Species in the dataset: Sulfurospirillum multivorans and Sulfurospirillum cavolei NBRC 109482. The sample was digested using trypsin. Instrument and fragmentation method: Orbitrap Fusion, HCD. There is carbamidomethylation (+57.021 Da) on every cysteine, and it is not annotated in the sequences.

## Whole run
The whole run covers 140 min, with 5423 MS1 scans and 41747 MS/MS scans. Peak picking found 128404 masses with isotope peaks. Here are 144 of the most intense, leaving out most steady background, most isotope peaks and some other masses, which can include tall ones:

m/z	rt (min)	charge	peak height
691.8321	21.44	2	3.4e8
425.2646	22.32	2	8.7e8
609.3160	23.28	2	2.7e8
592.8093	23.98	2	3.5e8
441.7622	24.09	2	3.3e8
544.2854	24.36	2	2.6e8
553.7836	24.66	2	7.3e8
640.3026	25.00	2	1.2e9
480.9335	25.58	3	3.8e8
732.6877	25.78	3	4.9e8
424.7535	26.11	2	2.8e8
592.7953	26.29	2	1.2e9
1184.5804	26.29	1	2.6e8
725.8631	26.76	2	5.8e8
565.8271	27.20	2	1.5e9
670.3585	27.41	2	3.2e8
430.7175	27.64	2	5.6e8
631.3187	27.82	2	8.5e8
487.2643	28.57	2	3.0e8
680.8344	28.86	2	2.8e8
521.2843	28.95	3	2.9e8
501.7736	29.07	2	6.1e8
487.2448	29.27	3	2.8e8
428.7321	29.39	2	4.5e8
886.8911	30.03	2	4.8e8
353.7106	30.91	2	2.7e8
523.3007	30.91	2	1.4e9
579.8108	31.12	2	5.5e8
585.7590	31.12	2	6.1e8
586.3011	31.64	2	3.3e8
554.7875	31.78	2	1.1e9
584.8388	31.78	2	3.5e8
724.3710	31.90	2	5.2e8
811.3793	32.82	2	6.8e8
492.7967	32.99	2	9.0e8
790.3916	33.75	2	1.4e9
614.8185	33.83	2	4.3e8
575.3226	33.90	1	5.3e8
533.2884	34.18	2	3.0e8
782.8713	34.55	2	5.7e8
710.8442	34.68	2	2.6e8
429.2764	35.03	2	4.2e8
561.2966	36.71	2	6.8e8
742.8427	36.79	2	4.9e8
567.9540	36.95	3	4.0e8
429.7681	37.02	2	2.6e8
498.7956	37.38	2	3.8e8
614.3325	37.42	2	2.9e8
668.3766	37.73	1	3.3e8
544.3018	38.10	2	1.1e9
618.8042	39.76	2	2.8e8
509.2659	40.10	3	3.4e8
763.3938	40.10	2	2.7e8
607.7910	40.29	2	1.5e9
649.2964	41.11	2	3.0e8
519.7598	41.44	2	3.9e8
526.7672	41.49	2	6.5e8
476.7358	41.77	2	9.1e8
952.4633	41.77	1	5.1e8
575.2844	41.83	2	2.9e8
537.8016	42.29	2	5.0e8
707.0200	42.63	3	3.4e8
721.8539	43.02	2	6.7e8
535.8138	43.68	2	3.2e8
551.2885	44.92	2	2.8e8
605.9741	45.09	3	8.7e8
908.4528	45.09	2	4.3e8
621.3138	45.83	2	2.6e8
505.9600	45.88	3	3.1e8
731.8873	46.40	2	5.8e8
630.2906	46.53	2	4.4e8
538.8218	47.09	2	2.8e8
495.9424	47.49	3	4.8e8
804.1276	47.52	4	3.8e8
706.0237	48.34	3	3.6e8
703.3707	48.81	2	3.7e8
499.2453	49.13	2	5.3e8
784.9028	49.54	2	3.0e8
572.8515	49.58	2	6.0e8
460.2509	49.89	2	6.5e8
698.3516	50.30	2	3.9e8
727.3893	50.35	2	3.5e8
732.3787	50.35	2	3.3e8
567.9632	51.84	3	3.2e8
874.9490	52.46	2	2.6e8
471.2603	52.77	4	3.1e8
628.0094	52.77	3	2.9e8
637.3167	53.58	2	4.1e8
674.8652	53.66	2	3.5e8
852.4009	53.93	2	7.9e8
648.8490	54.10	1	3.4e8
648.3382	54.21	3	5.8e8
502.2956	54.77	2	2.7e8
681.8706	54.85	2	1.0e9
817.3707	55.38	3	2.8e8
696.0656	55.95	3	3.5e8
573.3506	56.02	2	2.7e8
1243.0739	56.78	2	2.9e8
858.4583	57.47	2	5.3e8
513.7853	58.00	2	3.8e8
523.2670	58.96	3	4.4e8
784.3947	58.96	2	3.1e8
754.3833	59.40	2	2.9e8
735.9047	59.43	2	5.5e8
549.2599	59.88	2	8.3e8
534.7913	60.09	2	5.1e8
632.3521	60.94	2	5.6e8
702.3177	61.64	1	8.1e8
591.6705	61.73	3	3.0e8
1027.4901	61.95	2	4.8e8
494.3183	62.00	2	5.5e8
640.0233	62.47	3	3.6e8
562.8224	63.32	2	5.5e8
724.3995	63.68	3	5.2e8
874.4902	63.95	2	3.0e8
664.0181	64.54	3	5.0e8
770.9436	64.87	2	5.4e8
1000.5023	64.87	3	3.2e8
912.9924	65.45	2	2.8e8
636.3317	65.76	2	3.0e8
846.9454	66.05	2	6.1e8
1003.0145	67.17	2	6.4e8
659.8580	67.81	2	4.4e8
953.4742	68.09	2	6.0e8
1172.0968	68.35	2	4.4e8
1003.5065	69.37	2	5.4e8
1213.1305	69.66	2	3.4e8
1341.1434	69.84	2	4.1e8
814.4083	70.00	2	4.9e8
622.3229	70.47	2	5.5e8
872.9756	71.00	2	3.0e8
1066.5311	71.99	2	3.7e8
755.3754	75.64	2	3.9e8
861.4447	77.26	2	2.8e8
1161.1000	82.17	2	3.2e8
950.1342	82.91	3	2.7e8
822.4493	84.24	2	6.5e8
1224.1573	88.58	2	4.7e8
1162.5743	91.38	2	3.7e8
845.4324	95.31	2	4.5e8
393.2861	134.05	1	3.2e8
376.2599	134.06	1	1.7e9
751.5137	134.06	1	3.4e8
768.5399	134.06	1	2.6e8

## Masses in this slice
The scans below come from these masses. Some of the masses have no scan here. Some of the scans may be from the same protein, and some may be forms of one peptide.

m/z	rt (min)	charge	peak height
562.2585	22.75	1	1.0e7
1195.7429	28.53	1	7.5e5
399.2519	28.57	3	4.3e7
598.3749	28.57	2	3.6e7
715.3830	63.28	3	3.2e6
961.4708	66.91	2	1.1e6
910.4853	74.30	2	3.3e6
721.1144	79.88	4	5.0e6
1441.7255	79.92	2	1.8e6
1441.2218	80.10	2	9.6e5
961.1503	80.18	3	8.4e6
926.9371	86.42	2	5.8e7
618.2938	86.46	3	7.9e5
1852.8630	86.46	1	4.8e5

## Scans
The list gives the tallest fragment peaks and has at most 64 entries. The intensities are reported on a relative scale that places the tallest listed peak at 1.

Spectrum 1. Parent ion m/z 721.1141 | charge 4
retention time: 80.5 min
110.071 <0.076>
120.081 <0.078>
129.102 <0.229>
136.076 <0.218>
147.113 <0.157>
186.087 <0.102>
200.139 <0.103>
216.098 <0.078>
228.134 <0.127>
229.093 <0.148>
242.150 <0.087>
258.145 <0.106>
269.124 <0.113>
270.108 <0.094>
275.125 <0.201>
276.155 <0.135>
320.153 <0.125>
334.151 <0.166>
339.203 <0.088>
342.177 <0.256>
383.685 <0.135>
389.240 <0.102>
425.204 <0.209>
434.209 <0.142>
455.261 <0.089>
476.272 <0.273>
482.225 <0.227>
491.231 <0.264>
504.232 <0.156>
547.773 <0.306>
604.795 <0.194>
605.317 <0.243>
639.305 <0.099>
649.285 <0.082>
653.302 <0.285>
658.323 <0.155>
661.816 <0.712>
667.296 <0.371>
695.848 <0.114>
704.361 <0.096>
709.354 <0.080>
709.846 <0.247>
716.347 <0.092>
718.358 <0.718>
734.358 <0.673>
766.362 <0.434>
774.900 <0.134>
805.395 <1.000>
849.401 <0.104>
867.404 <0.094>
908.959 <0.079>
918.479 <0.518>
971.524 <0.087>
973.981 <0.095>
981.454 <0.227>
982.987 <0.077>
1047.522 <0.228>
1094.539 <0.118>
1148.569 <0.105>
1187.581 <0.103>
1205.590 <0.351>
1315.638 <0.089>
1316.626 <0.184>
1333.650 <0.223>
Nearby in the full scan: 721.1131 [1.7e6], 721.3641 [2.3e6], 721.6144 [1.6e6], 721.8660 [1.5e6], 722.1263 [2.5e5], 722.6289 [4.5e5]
Candidate sequences: {"HHQTYVTNLNNLIQGTELAEESLEK": "near certain"}
From: Superoxide dismutase (sodB, A0AA86AJV3)
What each peak is: 147.113 [y1] | 276.155 [y2] | 389.240 [y3] | 476.272 [y4] | 605.317 [y5] | 734.358 [y6] | 805.395 [y7] | 918.479 [y8] | 1047.522 [y9] | 1148.569 [y10] | 1205.590 [y11] | 1333.650 [y12] | 275.125 [b2] | 504.232 [b4] | 667.296 [b5] | 334.151 [b5++] | 766.362 [b6] | 383.685 [b6++] | 867.404 [b7] | 434.209 [b7++] | 981.454 [b8] | 491.231 [b8++] | 1094.539 [b9] | 547.773 [b9++] | 604.795 [b10++] | 661.816 [b11++] | 718.358 [b12++] | 774.900 [b13++] | 129.102 [y1-H2O] | 258.145 [y2-H2O] | 716.347 [y6-H2O] | 1187.581 [y11-H2O] | 1315.638 [y12-H2O] | 1316.626 [y12-NH3] | 658.323 [y12-H2O++] | 649.285 [b5-H2O] | 849.401 [b7-H2O] | 425.204 [b7-H2O++] | 482.225 [b8-H2O++] | 653.302 [b11-NH3++] | 709.354 [b12-H2O++] | 709.846 [b12-NH3++] | 908.959 [b16-H2O++] | 973.981 [b17-NH3++] | 186.087 [int QG] | 200.139 [int NL-CO] | 216.098 [int TN] | 228.134 [int NL] | 229.093 [int NN] | 242.150 [int IQ] | 342.177 [int NLN] | 455.261 [int LNNL] | 110.071 [Imm-H] | 136.076 [Imm-Y]

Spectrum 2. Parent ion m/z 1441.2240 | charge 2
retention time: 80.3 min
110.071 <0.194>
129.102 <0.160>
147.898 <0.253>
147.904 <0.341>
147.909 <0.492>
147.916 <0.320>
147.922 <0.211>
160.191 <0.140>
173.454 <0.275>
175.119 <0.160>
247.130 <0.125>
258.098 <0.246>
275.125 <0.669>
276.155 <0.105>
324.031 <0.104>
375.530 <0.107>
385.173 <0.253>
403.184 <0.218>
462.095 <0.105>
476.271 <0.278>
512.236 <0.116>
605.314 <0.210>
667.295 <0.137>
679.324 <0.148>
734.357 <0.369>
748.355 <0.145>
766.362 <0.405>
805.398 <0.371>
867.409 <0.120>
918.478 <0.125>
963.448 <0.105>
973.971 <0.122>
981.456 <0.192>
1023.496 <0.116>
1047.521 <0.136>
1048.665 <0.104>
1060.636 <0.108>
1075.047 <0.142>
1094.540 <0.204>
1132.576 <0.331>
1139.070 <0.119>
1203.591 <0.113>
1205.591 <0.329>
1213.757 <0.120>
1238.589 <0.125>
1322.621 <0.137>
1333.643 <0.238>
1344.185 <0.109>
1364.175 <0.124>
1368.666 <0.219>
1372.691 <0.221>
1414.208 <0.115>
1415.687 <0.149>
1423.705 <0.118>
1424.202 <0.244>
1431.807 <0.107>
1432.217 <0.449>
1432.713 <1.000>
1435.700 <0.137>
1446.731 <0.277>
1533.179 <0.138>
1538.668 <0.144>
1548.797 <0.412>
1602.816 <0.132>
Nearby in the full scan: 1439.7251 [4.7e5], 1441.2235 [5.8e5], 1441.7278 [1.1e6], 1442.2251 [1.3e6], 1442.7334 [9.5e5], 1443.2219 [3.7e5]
The same neutral mass as scan 1, at another charge and at about the same time. Recurring here: scan 1's y4, y5, y6, y7, y8, y9, y11 and y12.
Candidate sequences: {"HHQTYVTNLNNLIQGTELAEESLEK": "near certain"}
From: Superoxide dismutase (sodB, A0AA86AJV3)
What each peak is: 276.155 [y2] | 476.271 [y4] | 605.314 [y5] | 734.357 [y6] | 805.398 [y7] | 918.478 [y8] | 1047.521 [y9] | 1205.591 [y11] | 1333.643 [y12] | 1446.731 [y13] | 1372.691 [y24++] | 275.125 [b2] | 403.184 [b3] | 667.295 [b5] | 766.362 [b6] | 867.409 [b7] | 981.456 [b8] | 1094.540 [b9] | 1322.621 [b11] | 1435.700 [b12] | 1548.797 [b13] | 1139.070 [b20++] | 1203.591 [b21++] | 129.102 [y1-H2O] | 1364.175 [y24-NH3++] | 385.173 [b3-H2O] | 748.355 [b6-H2O] | 963.448 [b8-H2O] | 973.971 [b17-NH3++] | 1238.589 [b22-NH3++] | 247.130 [a2] | 1432.217 [prec-H2O++] | 1432.713 [prec-NH3++] | 110.071 [Imm-H]

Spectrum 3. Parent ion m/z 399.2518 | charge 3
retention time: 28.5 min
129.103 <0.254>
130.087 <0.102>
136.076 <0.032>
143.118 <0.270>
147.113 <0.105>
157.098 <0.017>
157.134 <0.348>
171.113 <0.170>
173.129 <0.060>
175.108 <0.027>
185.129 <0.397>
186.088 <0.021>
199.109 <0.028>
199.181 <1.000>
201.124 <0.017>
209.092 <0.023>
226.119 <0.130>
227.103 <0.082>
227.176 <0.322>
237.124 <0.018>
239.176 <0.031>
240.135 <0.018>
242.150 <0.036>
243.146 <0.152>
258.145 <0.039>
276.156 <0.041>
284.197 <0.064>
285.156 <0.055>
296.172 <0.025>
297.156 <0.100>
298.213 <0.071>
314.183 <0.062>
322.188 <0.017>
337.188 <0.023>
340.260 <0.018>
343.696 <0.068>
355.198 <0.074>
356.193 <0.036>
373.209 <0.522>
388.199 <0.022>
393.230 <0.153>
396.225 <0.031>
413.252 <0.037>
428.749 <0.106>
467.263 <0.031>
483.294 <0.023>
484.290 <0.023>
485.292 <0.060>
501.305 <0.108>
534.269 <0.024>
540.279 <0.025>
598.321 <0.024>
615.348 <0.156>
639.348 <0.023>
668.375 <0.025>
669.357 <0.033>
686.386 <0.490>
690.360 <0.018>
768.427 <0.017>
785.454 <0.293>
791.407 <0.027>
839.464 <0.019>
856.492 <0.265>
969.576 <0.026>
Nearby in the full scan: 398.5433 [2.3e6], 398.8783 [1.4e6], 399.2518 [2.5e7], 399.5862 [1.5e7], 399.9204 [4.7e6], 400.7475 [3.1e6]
Candidate sequences: {"IILAVANKPEK": "near certain"}
From: Superoxide dismutase (sodB, A0AA86AJV3)
What each peak is: 147.113 [y1] | 276.156 [y2] | 373.209 [y3] | 501.305 [y4] | 615.348 [y5] | 686.386 [y6] | 343.696 [y6++] | 785.454 [y7] | 393.230 [y7++] | 856.492 [y8] | 428.749 [y8++] | 969.576 [y9] | 485.292 [y9++] | 227.176 [b2] | 340.260 [b3] | 129.103 [y1-H2O] | 130.087 [y1-NH3] | 258.145 [y2-H2O] | 355.198 [y3-H2O] | 483.294 [y4-H2O] | 242.150 [y4-H2O++] | 598.321 [y5-NH3] | 668.375 [y6-H2O] | 669.357 [y6-NH3] | 768.427 [y7-NH3] | 839.464 [y8-NH3] | 199.181 [a2] | 143.118 [int AV-CO] | 157.134 [int LA-CO] | 171.113 [int AV] | 185.129 [int LA] | 186.088 [int AN] | 199.109 [int PE-CO] | 209.092 [int PE-H2O] | 227.103 [int PE] | 243.146 [int NK] | 284.197 [int LAV] | 285.156 [int VAN] | 298.213 [int ILA] | 314.183 [int ANK] | 356.193 [int AVAN] | 413.252 [int VANK]

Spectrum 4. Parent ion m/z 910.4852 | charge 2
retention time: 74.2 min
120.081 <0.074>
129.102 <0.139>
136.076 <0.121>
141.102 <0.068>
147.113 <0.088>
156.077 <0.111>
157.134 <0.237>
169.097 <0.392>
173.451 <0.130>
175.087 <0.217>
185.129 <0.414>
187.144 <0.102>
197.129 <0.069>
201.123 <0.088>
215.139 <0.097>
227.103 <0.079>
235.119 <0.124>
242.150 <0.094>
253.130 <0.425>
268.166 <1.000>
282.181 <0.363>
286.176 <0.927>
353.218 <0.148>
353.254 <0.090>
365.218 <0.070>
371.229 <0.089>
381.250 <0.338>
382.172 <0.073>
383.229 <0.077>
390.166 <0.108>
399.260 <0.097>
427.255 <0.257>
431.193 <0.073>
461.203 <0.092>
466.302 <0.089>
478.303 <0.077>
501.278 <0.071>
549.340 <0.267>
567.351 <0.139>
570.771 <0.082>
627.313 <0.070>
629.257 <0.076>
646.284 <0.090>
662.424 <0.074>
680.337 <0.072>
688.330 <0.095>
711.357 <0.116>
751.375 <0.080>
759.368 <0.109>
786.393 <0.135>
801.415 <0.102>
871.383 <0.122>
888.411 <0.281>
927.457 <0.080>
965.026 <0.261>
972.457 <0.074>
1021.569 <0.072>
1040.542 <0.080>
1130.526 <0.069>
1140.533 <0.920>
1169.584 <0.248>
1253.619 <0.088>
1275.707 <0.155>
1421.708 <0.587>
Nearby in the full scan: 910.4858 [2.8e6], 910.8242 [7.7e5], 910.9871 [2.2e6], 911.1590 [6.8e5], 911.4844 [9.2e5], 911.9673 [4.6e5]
Candidate sequences: {"AITLPALPYEANALEPH": "near certain"}
From: Superoxide dismutase (sodB, A0AA86AJV3)
What each peak is: 156.077 [y1] | 253.130 [y2] | 382.172 [y3] | 680.337 [y6] | 751.375 [y7] | 1140.533 [y10] | 570.771 [y10++] | 1253.619 [y11] | 627.313 [y11++] | 1421.708 [y13] | 711.357 [y13++] | 185.129 [b2] | 286.176 [b3] | 399.260 [b4] | 567.351 [b6] | 235.119 [y2-H2O] | 268.166 [b3-H2O] | 381.250 [b4-H2O] | 478.303 [b5-H2O] | 549.340 [b6-H2O] | 662.424 [b7-H2O] | 157.134 [a2] | 141.102 [int PA-CO] | 169.097 [int PA] | 187.144 [int IT-CO] | 197.129 [int IT-H2O] | 215.139 [int IT] | 227.103 [int EP] | 282.181 [int LPA] | 383.229 [int TLPA] | 390.166 [int PYE] | 461.203 [int PYEA] | 646.284 [int PYEANA] | 136.076 [Imm-Y]

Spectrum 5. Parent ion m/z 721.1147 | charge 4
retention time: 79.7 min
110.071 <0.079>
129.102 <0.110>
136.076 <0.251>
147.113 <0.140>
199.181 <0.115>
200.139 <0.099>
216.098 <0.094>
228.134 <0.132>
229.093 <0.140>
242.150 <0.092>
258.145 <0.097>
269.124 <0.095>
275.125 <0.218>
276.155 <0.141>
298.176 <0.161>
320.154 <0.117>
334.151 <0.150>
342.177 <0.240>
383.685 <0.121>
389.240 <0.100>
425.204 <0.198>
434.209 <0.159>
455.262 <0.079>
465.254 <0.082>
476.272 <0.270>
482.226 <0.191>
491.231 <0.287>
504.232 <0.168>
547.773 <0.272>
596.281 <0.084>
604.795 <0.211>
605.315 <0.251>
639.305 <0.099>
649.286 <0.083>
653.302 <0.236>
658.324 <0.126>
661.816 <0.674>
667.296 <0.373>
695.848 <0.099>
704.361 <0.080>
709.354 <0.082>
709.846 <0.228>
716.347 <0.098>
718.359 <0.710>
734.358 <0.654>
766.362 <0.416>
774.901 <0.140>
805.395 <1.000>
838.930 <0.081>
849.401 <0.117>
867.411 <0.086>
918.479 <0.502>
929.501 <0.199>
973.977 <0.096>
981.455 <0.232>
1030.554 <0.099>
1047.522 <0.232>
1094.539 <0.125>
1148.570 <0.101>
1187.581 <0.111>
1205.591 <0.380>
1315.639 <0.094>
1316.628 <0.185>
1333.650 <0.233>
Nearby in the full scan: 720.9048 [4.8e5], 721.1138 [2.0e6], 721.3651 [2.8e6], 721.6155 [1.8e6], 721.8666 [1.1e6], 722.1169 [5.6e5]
Same precursor as scan 1. Shared peaks include that scan's y5, y6, y7, y8, y9, y10, y11 and y12.
Candidate sequences: {"HHQTYVTNLNNLIQGTELAEESLEK": "near certain"}
From: Superoxide dismutase (sodB, A0AA86AJV3)
What each peak is: 147.113 [y1] | 276.155 [y2] | 389.240 [y3] | 476.272 [y4] | 605.315 [y5] | 734.358 [y6] | 805.395 [y7] | 918.479 [y8] | 1047.522 [y9] | 1148.570 [y10] | 1205.591 [y11] | 1333.650 [y12] | 275.125 [b2] | 504.232 [b4] | 667.296 [b5] | 334.151 [b5++] | 766.362 [b6] | 383.685 [b6++] | 867.411 [b7] | 434.209 [b7++] | 981.455 [b8] | 491.231 [b8++] | 1094.539 [b9] | 547.773 [b9++] | 604.795 [b10++] | 661.816 [b11++] | 718.359 [b12++] | 774.901 [b13++] | 838.930 [b14++] | 129.102 [y1-H2O] | 258.145 [y2-H2O] | 716.347 [y6-H2O] | 1187.581 [y11-H2O] | 1315.639 [y12-H2O] | 1316.628 [y12-NH3] | 658.324 [y12-H2O++] | 649.286 [b5-H2O] | 849.401 [b7-H2O] | 425.204 [b7-H2O++] | 482.226 [b8-H2O++] | 596.281 [b10-NH3++] | 653.302 [b11-NH3++] | 709.354 [b12-H2O++] | 709.846 [b12-NH3++] | 973.977 [b17-NH3++] | 639.305 [a5] | 200.139 [int NL-CO] | 216.098 [int TN] | 228.134 [int NL] | 229.093 [int NN] | 242.150 [int IQ] | 342.177 [int NLN] | 455.262 [int LNNL] | 110.071 [Imm-H] | 136.076 [Imm-Y]

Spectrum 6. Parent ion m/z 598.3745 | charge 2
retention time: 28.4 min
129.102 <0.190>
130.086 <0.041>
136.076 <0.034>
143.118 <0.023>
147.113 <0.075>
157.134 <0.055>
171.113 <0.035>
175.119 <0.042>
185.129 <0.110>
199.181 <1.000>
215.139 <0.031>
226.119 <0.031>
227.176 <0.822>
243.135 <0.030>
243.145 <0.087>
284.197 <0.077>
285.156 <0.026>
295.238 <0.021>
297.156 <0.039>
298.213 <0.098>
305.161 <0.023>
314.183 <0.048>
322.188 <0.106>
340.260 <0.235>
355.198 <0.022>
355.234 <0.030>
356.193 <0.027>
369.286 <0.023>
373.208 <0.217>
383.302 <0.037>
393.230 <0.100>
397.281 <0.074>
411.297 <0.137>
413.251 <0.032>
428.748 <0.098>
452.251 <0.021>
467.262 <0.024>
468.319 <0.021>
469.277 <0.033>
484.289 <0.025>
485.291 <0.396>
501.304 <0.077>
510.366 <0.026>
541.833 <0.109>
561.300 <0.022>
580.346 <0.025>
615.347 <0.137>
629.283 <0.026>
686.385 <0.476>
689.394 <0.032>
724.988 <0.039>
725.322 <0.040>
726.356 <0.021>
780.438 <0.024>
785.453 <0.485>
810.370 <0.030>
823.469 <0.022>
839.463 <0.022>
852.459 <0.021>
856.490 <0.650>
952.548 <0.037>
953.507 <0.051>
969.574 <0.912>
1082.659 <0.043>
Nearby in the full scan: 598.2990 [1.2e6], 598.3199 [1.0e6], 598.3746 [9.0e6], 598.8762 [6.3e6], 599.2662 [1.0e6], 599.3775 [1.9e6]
Same neutral mass as scan 3, in a different charge state and at about the same time. Shared peaks include that scan's y5, y6, y7, y7++, y8, y8++, y9 and y9++.
Candidate sequences: {"IILAVANKPEK": "near certain"}
From: Superoxide dismutase (sodB, A0AA86AJV3)
What each peak is: 147.113 [y1] | 373.208 [y3] | 501.304 [y4] | 615.347 [y5] | 686.385 [y6] | 785.453 [y7] | 393.230 [y7++] | 856.490 [y8] | 428.748 [y8++] | 969.574 [y9] | 485.291 [y9++] | 1082.659 [y10] | 541.833 [y10++] | 227.176 [b2] | 340.260 [b3] | 411.297 [b4] | 510.366 [b5] | 129.102 [y1-H2O] | 130.086 [y1-NH3] | 355.198 [y3-H2O] | 839.463 [y8-NH3] | 952.548 [y9-NH3] | 199.181 [a2] | 383.302 [a4] | 143.118 [int AV-CO] | 157.134 [int LA-CO] | 171.113 [int AV] | 185.129 [int LA] | 243.145 [int NK] | 284.197 [int LAV] | 285.156 [int VAN] | 298.213 [int ILA] | 314.183 [int ANK] | 355.234 [int LAVA] | 356.193 [int AVAN] | 397.281 [int ILAV] | 413.251 [int VANK]

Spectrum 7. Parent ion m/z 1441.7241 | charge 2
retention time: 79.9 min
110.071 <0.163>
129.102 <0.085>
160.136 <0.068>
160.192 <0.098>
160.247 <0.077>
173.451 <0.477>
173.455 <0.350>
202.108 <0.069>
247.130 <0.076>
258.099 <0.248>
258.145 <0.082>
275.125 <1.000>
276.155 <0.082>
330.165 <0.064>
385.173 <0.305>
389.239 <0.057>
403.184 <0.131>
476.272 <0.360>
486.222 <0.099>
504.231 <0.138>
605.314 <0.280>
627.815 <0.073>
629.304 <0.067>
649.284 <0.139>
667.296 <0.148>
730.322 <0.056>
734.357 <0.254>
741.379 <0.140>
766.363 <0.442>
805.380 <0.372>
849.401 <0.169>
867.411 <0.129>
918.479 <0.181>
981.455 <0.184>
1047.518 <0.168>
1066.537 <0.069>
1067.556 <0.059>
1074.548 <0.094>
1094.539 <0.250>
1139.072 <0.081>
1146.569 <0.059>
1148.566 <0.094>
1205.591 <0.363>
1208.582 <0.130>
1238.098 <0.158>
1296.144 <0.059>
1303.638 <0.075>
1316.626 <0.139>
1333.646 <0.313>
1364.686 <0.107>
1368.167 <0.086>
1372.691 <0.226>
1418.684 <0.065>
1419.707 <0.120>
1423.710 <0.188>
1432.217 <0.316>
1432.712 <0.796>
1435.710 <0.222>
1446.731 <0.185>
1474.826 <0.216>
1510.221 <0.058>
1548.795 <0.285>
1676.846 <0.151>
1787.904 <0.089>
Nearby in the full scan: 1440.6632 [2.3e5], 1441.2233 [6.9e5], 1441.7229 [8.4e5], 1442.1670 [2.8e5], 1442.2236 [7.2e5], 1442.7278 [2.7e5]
Candidate sequences: {"HHQTYVTNLNNLIQGTELAEESLEK picked at isotope +1": "near certain"}
From: Superoxide dismutase (sodB, A0AA86AJV3)
What each peak is: 276.155 [y2] | 389.239 [y3] | 476.272 [y4] | 605.314 [y5] | 734.357 [y6] | 918.479 [y8] | 1047.518 [y9] | 1148.566 [y10] | 1205.591 [y11] | 1333.646 [y12] | 1446.731 [y13] | 1787.904 [y16] | 1372.691 [y24++] | 275.125 [b2] | 403.184 [b3] | 504.231 [b4] | 667.296 [b5] | 766.363 [b6] | 867.411 [b7] | 981.455 [b8] | 1094.539 [b9] | 1208.582 [b10] | 1435.710 [b12] | 1548.795 [b13] | 1676.846 [b14] | 1074.548 [b19++] | 1139.072 [b20++] | 1303.638 [b23++] | 1368.167 [b24++] | 129.102 [y1-H2O] | 258.145 [y2-H2O] | 1316.626 [y12-NH3] | 385.173 [b3-H2O] | 486.222 [b4-H2O] | 649.284 [b5-H2O] | 849.401 [b7-H2O] | 1418.684 [b12-NH3] | 1238.098 [b22-H2O++] | 247.130 [a2] | 1066.537 [a9] | 1432.217 [prec-H2O++] | 1432.712 [prec-NH3++] | 330.165 [int ESL] | 110.071 [Imm-H]

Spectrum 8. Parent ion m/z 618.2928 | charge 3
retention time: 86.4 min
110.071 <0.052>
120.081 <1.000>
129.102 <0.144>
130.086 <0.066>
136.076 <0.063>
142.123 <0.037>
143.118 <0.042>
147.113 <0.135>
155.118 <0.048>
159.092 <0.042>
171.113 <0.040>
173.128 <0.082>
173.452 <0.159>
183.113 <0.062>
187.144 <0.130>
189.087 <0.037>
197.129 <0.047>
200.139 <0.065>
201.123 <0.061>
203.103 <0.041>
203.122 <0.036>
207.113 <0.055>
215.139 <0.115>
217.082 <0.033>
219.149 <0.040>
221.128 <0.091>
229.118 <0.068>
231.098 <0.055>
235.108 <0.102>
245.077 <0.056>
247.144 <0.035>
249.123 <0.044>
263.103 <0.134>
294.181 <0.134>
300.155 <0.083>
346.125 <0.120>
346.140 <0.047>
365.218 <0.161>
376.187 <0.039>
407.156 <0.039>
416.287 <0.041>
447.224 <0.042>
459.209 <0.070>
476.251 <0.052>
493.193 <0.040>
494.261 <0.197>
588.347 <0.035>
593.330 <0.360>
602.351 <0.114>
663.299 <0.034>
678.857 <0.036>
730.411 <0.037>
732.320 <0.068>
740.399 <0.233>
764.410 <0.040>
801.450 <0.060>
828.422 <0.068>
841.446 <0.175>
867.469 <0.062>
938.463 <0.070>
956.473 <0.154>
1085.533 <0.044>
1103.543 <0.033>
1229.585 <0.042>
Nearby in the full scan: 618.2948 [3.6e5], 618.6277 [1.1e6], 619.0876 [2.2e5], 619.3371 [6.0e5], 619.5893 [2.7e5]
Candidate sequences: {"ITEDFGSFDTFVEAFK": "near certain"}
From: Superoxide dismutase (sodB, A0AA86AJV3)
What each peak is: 147.113 [y1] | 294.181 [y2] | 365.218 [y3] | 183.113 [y3++] | 494.261 [y4] | 593.330 [y5] | 740.399 [y6] | 841.446 [y7] | 956.473 [y8] | 1103.543 [y9] | 215.139 [b2] | 459.209 [b4] | 663.299 [b6] | 129.102 [y1-H2O] | 130.086 [y1-NH3] | 476.251 [y4-H2O] | 938.463 [y8-H2O] | 1085.533 [y9-H2O] | 1229.585 [y11-H2O] | 197.129 [b2-H2O] | 732.320 [b7-H2O] | 187.144 [a2] | 189.087 [int DT-CO] | 201.123 [int VE-CO] | 203.103 [int TE-CO] | 207.113 [int SF-CO] | 217.082 [int DT] | 219.149 [int FV-CO] | 221.128 [int TF-CO] | 229.118 [int VE] | 231.098 [int TE] | 235.108 [int SF] | 245.077 [int ED] | 247.144 [int FV] | 249.123 [int TF] | 263.103 [int DF] | 300.155 [int VEA] | 346.125 [int TED] | 376.187 [int FVE] | 407.156 [int DFGS] | 447.224 [int FVEA] | 493.193 [int TEDF] | 120.081 [Imm-F]
Probably mixed in: QVGLEVFVVHHEVAQAQGEIGVK (4+), giving 416.287 [y4] | 602.351 [y6] | 730.411 [y7] | 801.450 [y8]

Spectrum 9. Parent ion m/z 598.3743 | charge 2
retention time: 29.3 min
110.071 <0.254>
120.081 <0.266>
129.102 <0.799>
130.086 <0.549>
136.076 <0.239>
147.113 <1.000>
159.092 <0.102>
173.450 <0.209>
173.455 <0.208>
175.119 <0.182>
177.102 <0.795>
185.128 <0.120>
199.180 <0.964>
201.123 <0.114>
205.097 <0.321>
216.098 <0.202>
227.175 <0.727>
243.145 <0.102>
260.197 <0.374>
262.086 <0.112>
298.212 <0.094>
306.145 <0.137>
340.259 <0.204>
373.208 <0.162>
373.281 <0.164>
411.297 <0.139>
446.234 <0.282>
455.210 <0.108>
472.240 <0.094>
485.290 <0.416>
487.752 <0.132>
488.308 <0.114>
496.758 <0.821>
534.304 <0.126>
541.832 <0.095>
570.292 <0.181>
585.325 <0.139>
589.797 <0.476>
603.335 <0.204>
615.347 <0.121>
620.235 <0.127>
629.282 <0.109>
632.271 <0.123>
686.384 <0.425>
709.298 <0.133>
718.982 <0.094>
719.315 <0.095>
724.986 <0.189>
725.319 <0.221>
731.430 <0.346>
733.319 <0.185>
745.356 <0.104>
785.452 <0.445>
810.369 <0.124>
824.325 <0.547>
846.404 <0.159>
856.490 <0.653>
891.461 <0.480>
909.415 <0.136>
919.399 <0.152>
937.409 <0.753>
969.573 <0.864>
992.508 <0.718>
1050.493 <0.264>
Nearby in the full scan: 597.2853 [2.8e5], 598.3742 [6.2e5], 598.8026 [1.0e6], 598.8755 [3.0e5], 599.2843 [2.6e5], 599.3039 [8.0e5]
Same precursor as scan 6. Recurring here: that scan's y3, y5, y6, y7, y8, y9, y9++ and y10++.
Candidate sequences: {"IILAVANKPEK": "near certain"}
From: Superoxide dismutase (sodB, A0AA86AJV3)
What each peak is: 147.113 [y1] | 373.208 [y3] | 615.347 [y5] | 686.384 [y6] | 785.452 [y7] | 856.490 [y8] | 969.573 [y9] | 485.290 [y9++] | 541.832 [y10++] | 227.175 [b2] | 340.259 [b3] | 411.297 [b4] | 129.102 [y1-H2O] | 130.086 [y1-NH3] | 199.180 [a2] | 298.212 [int ILA]
Probably mixed in: GFTCKDDIIK (2+), giving 205.097 [b2] | 260.197 [y2] | 306.145 [b3] | 373.281 [y3] | 488.308 [y4] | 603.335 [y5] | 709.298 [b6] | 731.430 [y6] | 824.325 [b7] | 891.461 [y7] | 937.409 [b8] | 992.508 [y8] | 1050.493 [b9]

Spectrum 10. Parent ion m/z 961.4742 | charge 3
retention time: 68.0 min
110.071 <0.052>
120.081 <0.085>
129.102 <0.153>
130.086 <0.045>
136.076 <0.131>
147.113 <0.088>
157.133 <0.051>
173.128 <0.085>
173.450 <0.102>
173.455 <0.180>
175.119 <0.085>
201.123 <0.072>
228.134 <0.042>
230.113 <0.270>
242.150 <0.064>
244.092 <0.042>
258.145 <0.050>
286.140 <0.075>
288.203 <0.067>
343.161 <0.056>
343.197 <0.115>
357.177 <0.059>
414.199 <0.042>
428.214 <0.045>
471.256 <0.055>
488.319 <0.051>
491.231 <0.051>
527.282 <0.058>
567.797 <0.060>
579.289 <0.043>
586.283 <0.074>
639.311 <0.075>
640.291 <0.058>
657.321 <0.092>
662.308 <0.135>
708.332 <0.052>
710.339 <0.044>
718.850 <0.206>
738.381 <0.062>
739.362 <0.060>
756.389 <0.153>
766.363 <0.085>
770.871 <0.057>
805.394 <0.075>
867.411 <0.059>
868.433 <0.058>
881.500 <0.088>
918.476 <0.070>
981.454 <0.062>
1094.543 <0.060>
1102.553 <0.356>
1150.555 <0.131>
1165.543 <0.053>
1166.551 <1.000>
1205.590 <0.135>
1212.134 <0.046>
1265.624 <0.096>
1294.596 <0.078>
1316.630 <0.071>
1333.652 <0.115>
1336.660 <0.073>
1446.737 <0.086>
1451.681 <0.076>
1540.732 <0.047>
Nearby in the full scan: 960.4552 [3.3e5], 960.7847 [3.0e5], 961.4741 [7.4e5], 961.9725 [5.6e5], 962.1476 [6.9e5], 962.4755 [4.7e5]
Against scan 2, this peptide measures about 0.97 Da heavier. Recurring here: scan 2's b7, b8, b9, y7, y8, y11, y12 and y13.
Candidate sequences: {"HHQTYVTNLNN[+0.9840]LIQGTELAEESLEK": "toss-up", "HHQTYVTNLN[+0.9840]NLIQGTELAEESLEK": "long shot"}
From: Superoxide dismutase (sodB, A0AA86AJV3)
What each peak is for the first candidate: 147.113 [y1] | 805.394 [y7] | 918.476 [y8] | 1205.590 [y11] | 1333.652 [y12] | 1446.737 [y13] | 766.363 [b6] | 867.411 [b7] | 981.454 [b8] | 491.231 [b8++] | 1094.543 [b9] | 662.308 [b11++] | 718.850 [b12++] | 129.102 [y1-H2O] | 130.086 [y1-NH3] | 258.145 [y2-H2O] | 1316.630 [y12-NH3] | 710.339 [b12-NH3++] | 343.161 [int LNN[+0.9840]] | 110.071 [Imm-H] | 136.076 [Imm-Y]

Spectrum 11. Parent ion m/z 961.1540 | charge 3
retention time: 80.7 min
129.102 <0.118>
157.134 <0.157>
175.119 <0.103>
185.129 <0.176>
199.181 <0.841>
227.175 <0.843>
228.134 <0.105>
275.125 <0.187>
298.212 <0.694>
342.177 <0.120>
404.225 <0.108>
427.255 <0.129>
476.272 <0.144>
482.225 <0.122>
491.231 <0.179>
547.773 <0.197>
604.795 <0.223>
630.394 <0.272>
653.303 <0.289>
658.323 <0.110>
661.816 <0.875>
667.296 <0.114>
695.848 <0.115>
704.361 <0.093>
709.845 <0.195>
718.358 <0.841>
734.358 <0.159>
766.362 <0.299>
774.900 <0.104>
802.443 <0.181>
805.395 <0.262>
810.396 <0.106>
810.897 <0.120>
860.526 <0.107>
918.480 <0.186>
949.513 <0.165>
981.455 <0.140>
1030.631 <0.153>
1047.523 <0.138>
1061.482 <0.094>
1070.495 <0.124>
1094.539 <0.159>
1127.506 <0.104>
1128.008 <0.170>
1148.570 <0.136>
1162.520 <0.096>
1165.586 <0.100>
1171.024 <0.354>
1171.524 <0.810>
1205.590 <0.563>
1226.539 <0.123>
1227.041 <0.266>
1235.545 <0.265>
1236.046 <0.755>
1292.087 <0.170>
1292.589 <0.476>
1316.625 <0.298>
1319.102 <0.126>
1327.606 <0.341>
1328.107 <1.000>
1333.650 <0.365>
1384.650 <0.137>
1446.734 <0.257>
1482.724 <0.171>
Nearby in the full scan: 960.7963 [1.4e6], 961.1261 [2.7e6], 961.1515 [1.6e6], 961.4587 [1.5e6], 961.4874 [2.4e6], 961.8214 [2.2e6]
Same neutral mass as scan 2, in a different charge state and at about the same time. Shared peaks include that scan's y4, y6, y7, y8, y9, y11, y12 and y13.
Candidate sequences: {"HHQTYVTNLNNLIQGTELAEESLEK": "near certain"}
From: Superoxide dismutase (sodB, A0AA86AJV3)
What each peak is: 476.272 [y4] | 734.358 [y6] | 805.395 [y7] | 918.480 [y8] | 1047.523 [y9] | 1148.570 [y10] | 1205.590 [y11] | 1333.650 [y12] | 1446.734 [y13] | 275.125 [b2] | 667.296 [b5] | 766.362 [b6] | 981.455 [b8] | 491.231 [b8++] | 1094.539 [b9] | 547.773 [b9++] | 604.795 [b10++] | 661.816 [b11++] | 718.358 [b12++] | 774.900 [b13++] | 129.102 [y1-H2O] | 1316.625 [y12-NH3] | 658.323 [y12-H2O++] | 482.225 [b8-H2O++] | 653.303 [b11-NH3++] | 709.845 [b12-NH3++] | 342.177 [int NLN]

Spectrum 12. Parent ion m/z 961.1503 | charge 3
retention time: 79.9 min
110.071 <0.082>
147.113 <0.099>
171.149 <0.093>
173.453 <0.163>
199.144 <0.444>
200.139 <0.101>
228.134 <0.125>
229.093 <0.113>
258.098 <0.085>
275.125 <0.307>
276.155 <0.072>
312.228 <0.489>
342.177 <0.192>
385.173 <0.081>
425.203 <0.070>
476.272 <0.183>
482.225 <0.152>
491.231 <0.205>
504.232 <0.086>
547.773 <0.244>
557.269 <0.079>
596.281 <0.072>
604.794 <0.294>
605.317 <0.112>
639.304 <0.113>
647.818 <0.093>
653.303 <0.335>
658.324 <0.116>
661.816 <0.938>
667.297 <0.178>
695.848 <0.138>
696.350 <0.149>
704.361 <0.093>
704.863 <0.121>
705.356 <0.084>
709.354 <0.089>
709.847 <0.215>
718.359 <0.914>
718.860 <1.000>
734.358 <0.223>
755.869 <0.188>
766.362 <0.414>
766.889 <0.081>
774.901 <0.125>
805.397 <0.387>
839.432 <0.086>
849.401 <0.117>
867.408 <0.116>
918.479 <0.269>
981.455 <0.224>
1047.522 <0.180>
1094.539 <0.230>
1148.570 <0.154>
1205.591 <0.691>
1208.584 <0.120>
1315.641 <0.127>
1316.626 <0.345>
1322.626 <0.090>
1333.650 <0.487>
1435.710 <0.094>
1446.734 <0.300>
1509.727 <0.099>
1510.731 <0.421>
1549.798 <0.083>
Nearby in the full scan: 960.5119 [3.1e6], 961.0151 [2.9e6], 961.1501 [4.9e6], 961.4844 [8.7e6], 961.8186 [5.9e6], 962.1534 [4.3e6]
The same neutral mass as scan 5, at another charge and at about the same time. Recurring here: scan 5's y5, y6, y7, y8, y9, y10, y11 and y12.
Candidate sequences: {"HHQTYVTNLNNLIQGTELAEESLEK": "near certain"}
From: Superoxide dismutase (sodB, A0AA86AJV3)
What each peak is: 147.113 [y1] | 276.155 [y2] | 476.272 [y4] | 605.317 [y5] | 734.358 [y6] | 805.397 [y7] | 918.479 [y8] | 1047.522 [y9] | 1148.570 [y10] | 1205.591 [y11] | 1333.650 [y12] | 1446.734 [y13] | 275.125 [b2] | 504.232 [b4] | 667.297 [b5] | 766.362 [b6] | 867.408 [b7] | 981.455 [b8] | 491.231 [b8++] | 1094.539 [b9] | 547.773 [b9++] | 1208.584 [b10] | 604.794 [b10++] | 1322.626 [b11] | 661.816 [b11++] | 1435.710 [b12] | 718.359 [b12++] | 774.901 [b13++] | 1315.641 [y12-H2O] | 1316.626 [y12-NH3] | 658.324 [y12-H2O++] | 385.173 [b3-H2O] | 849.401 [b7-H2O] | 425.203 [b7-H2O++] | 482.225 [b8-H2O++] | 596.281 [b10-NH3++] | 653.303 [b11-NH3++] | 709.354 [b12-H2O++] | 709.847 [b12-NH3++] | 639.304 [a5] | 200.139 [int NL-CO] | 228.134 [int NL] | 229.093 [int NN] | 342.177 [int NLN] | 110.071 [Imm-H] | 718.860 [b12++ M+1]

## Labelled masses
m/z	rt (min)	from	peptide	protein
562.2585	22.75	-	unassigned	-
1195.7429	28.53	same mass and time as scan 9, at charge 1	IILAVANKPEK	sodB
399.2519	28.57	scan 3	IILAVANKPEK	sodB
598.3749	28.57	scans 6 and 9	IILAVANKPEK	sodB
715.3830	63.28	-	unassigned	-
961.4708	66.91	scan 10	HHQTYVTNLNN[+0.9840]LIQGTELAEESLEK (site uncertain)	sodB
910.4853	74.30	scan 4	AITLPALPYEANALEPH	sodB
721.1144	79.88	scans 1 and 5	HHQTYVTNLNNLIQGTELAEESLEK	sodB
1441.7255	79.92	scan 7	HHQTYVTNLNNLIQGTELAEESLEK picked at isotope +1	sodB
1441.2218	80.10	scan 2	HHQTYVTNLNNLIQGTELAEESLEK	sodB
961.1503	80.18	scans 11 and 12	HHQTYVTNLNNLIQGTELAEESLEK	sodB
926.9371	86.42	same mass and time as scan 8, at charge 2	ITEDFGSFDTFVEAFK	sodB
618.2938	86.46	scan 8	ITEDFGSFDTFVEAFK	sodB
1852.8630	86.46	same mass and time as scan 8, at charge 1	ITEDFGSFDTFVEAFK	sodB

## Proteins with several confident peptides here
- Scans 1, 2, 3, 4, 5, 6, 7, 8, 9, 10, 11 and 12: 4 peptides of Superoxide dismutase (sodB, A0AA86AJV3). These scans cover residues 2-18, 31-66 and 102-117 of its 198 residues.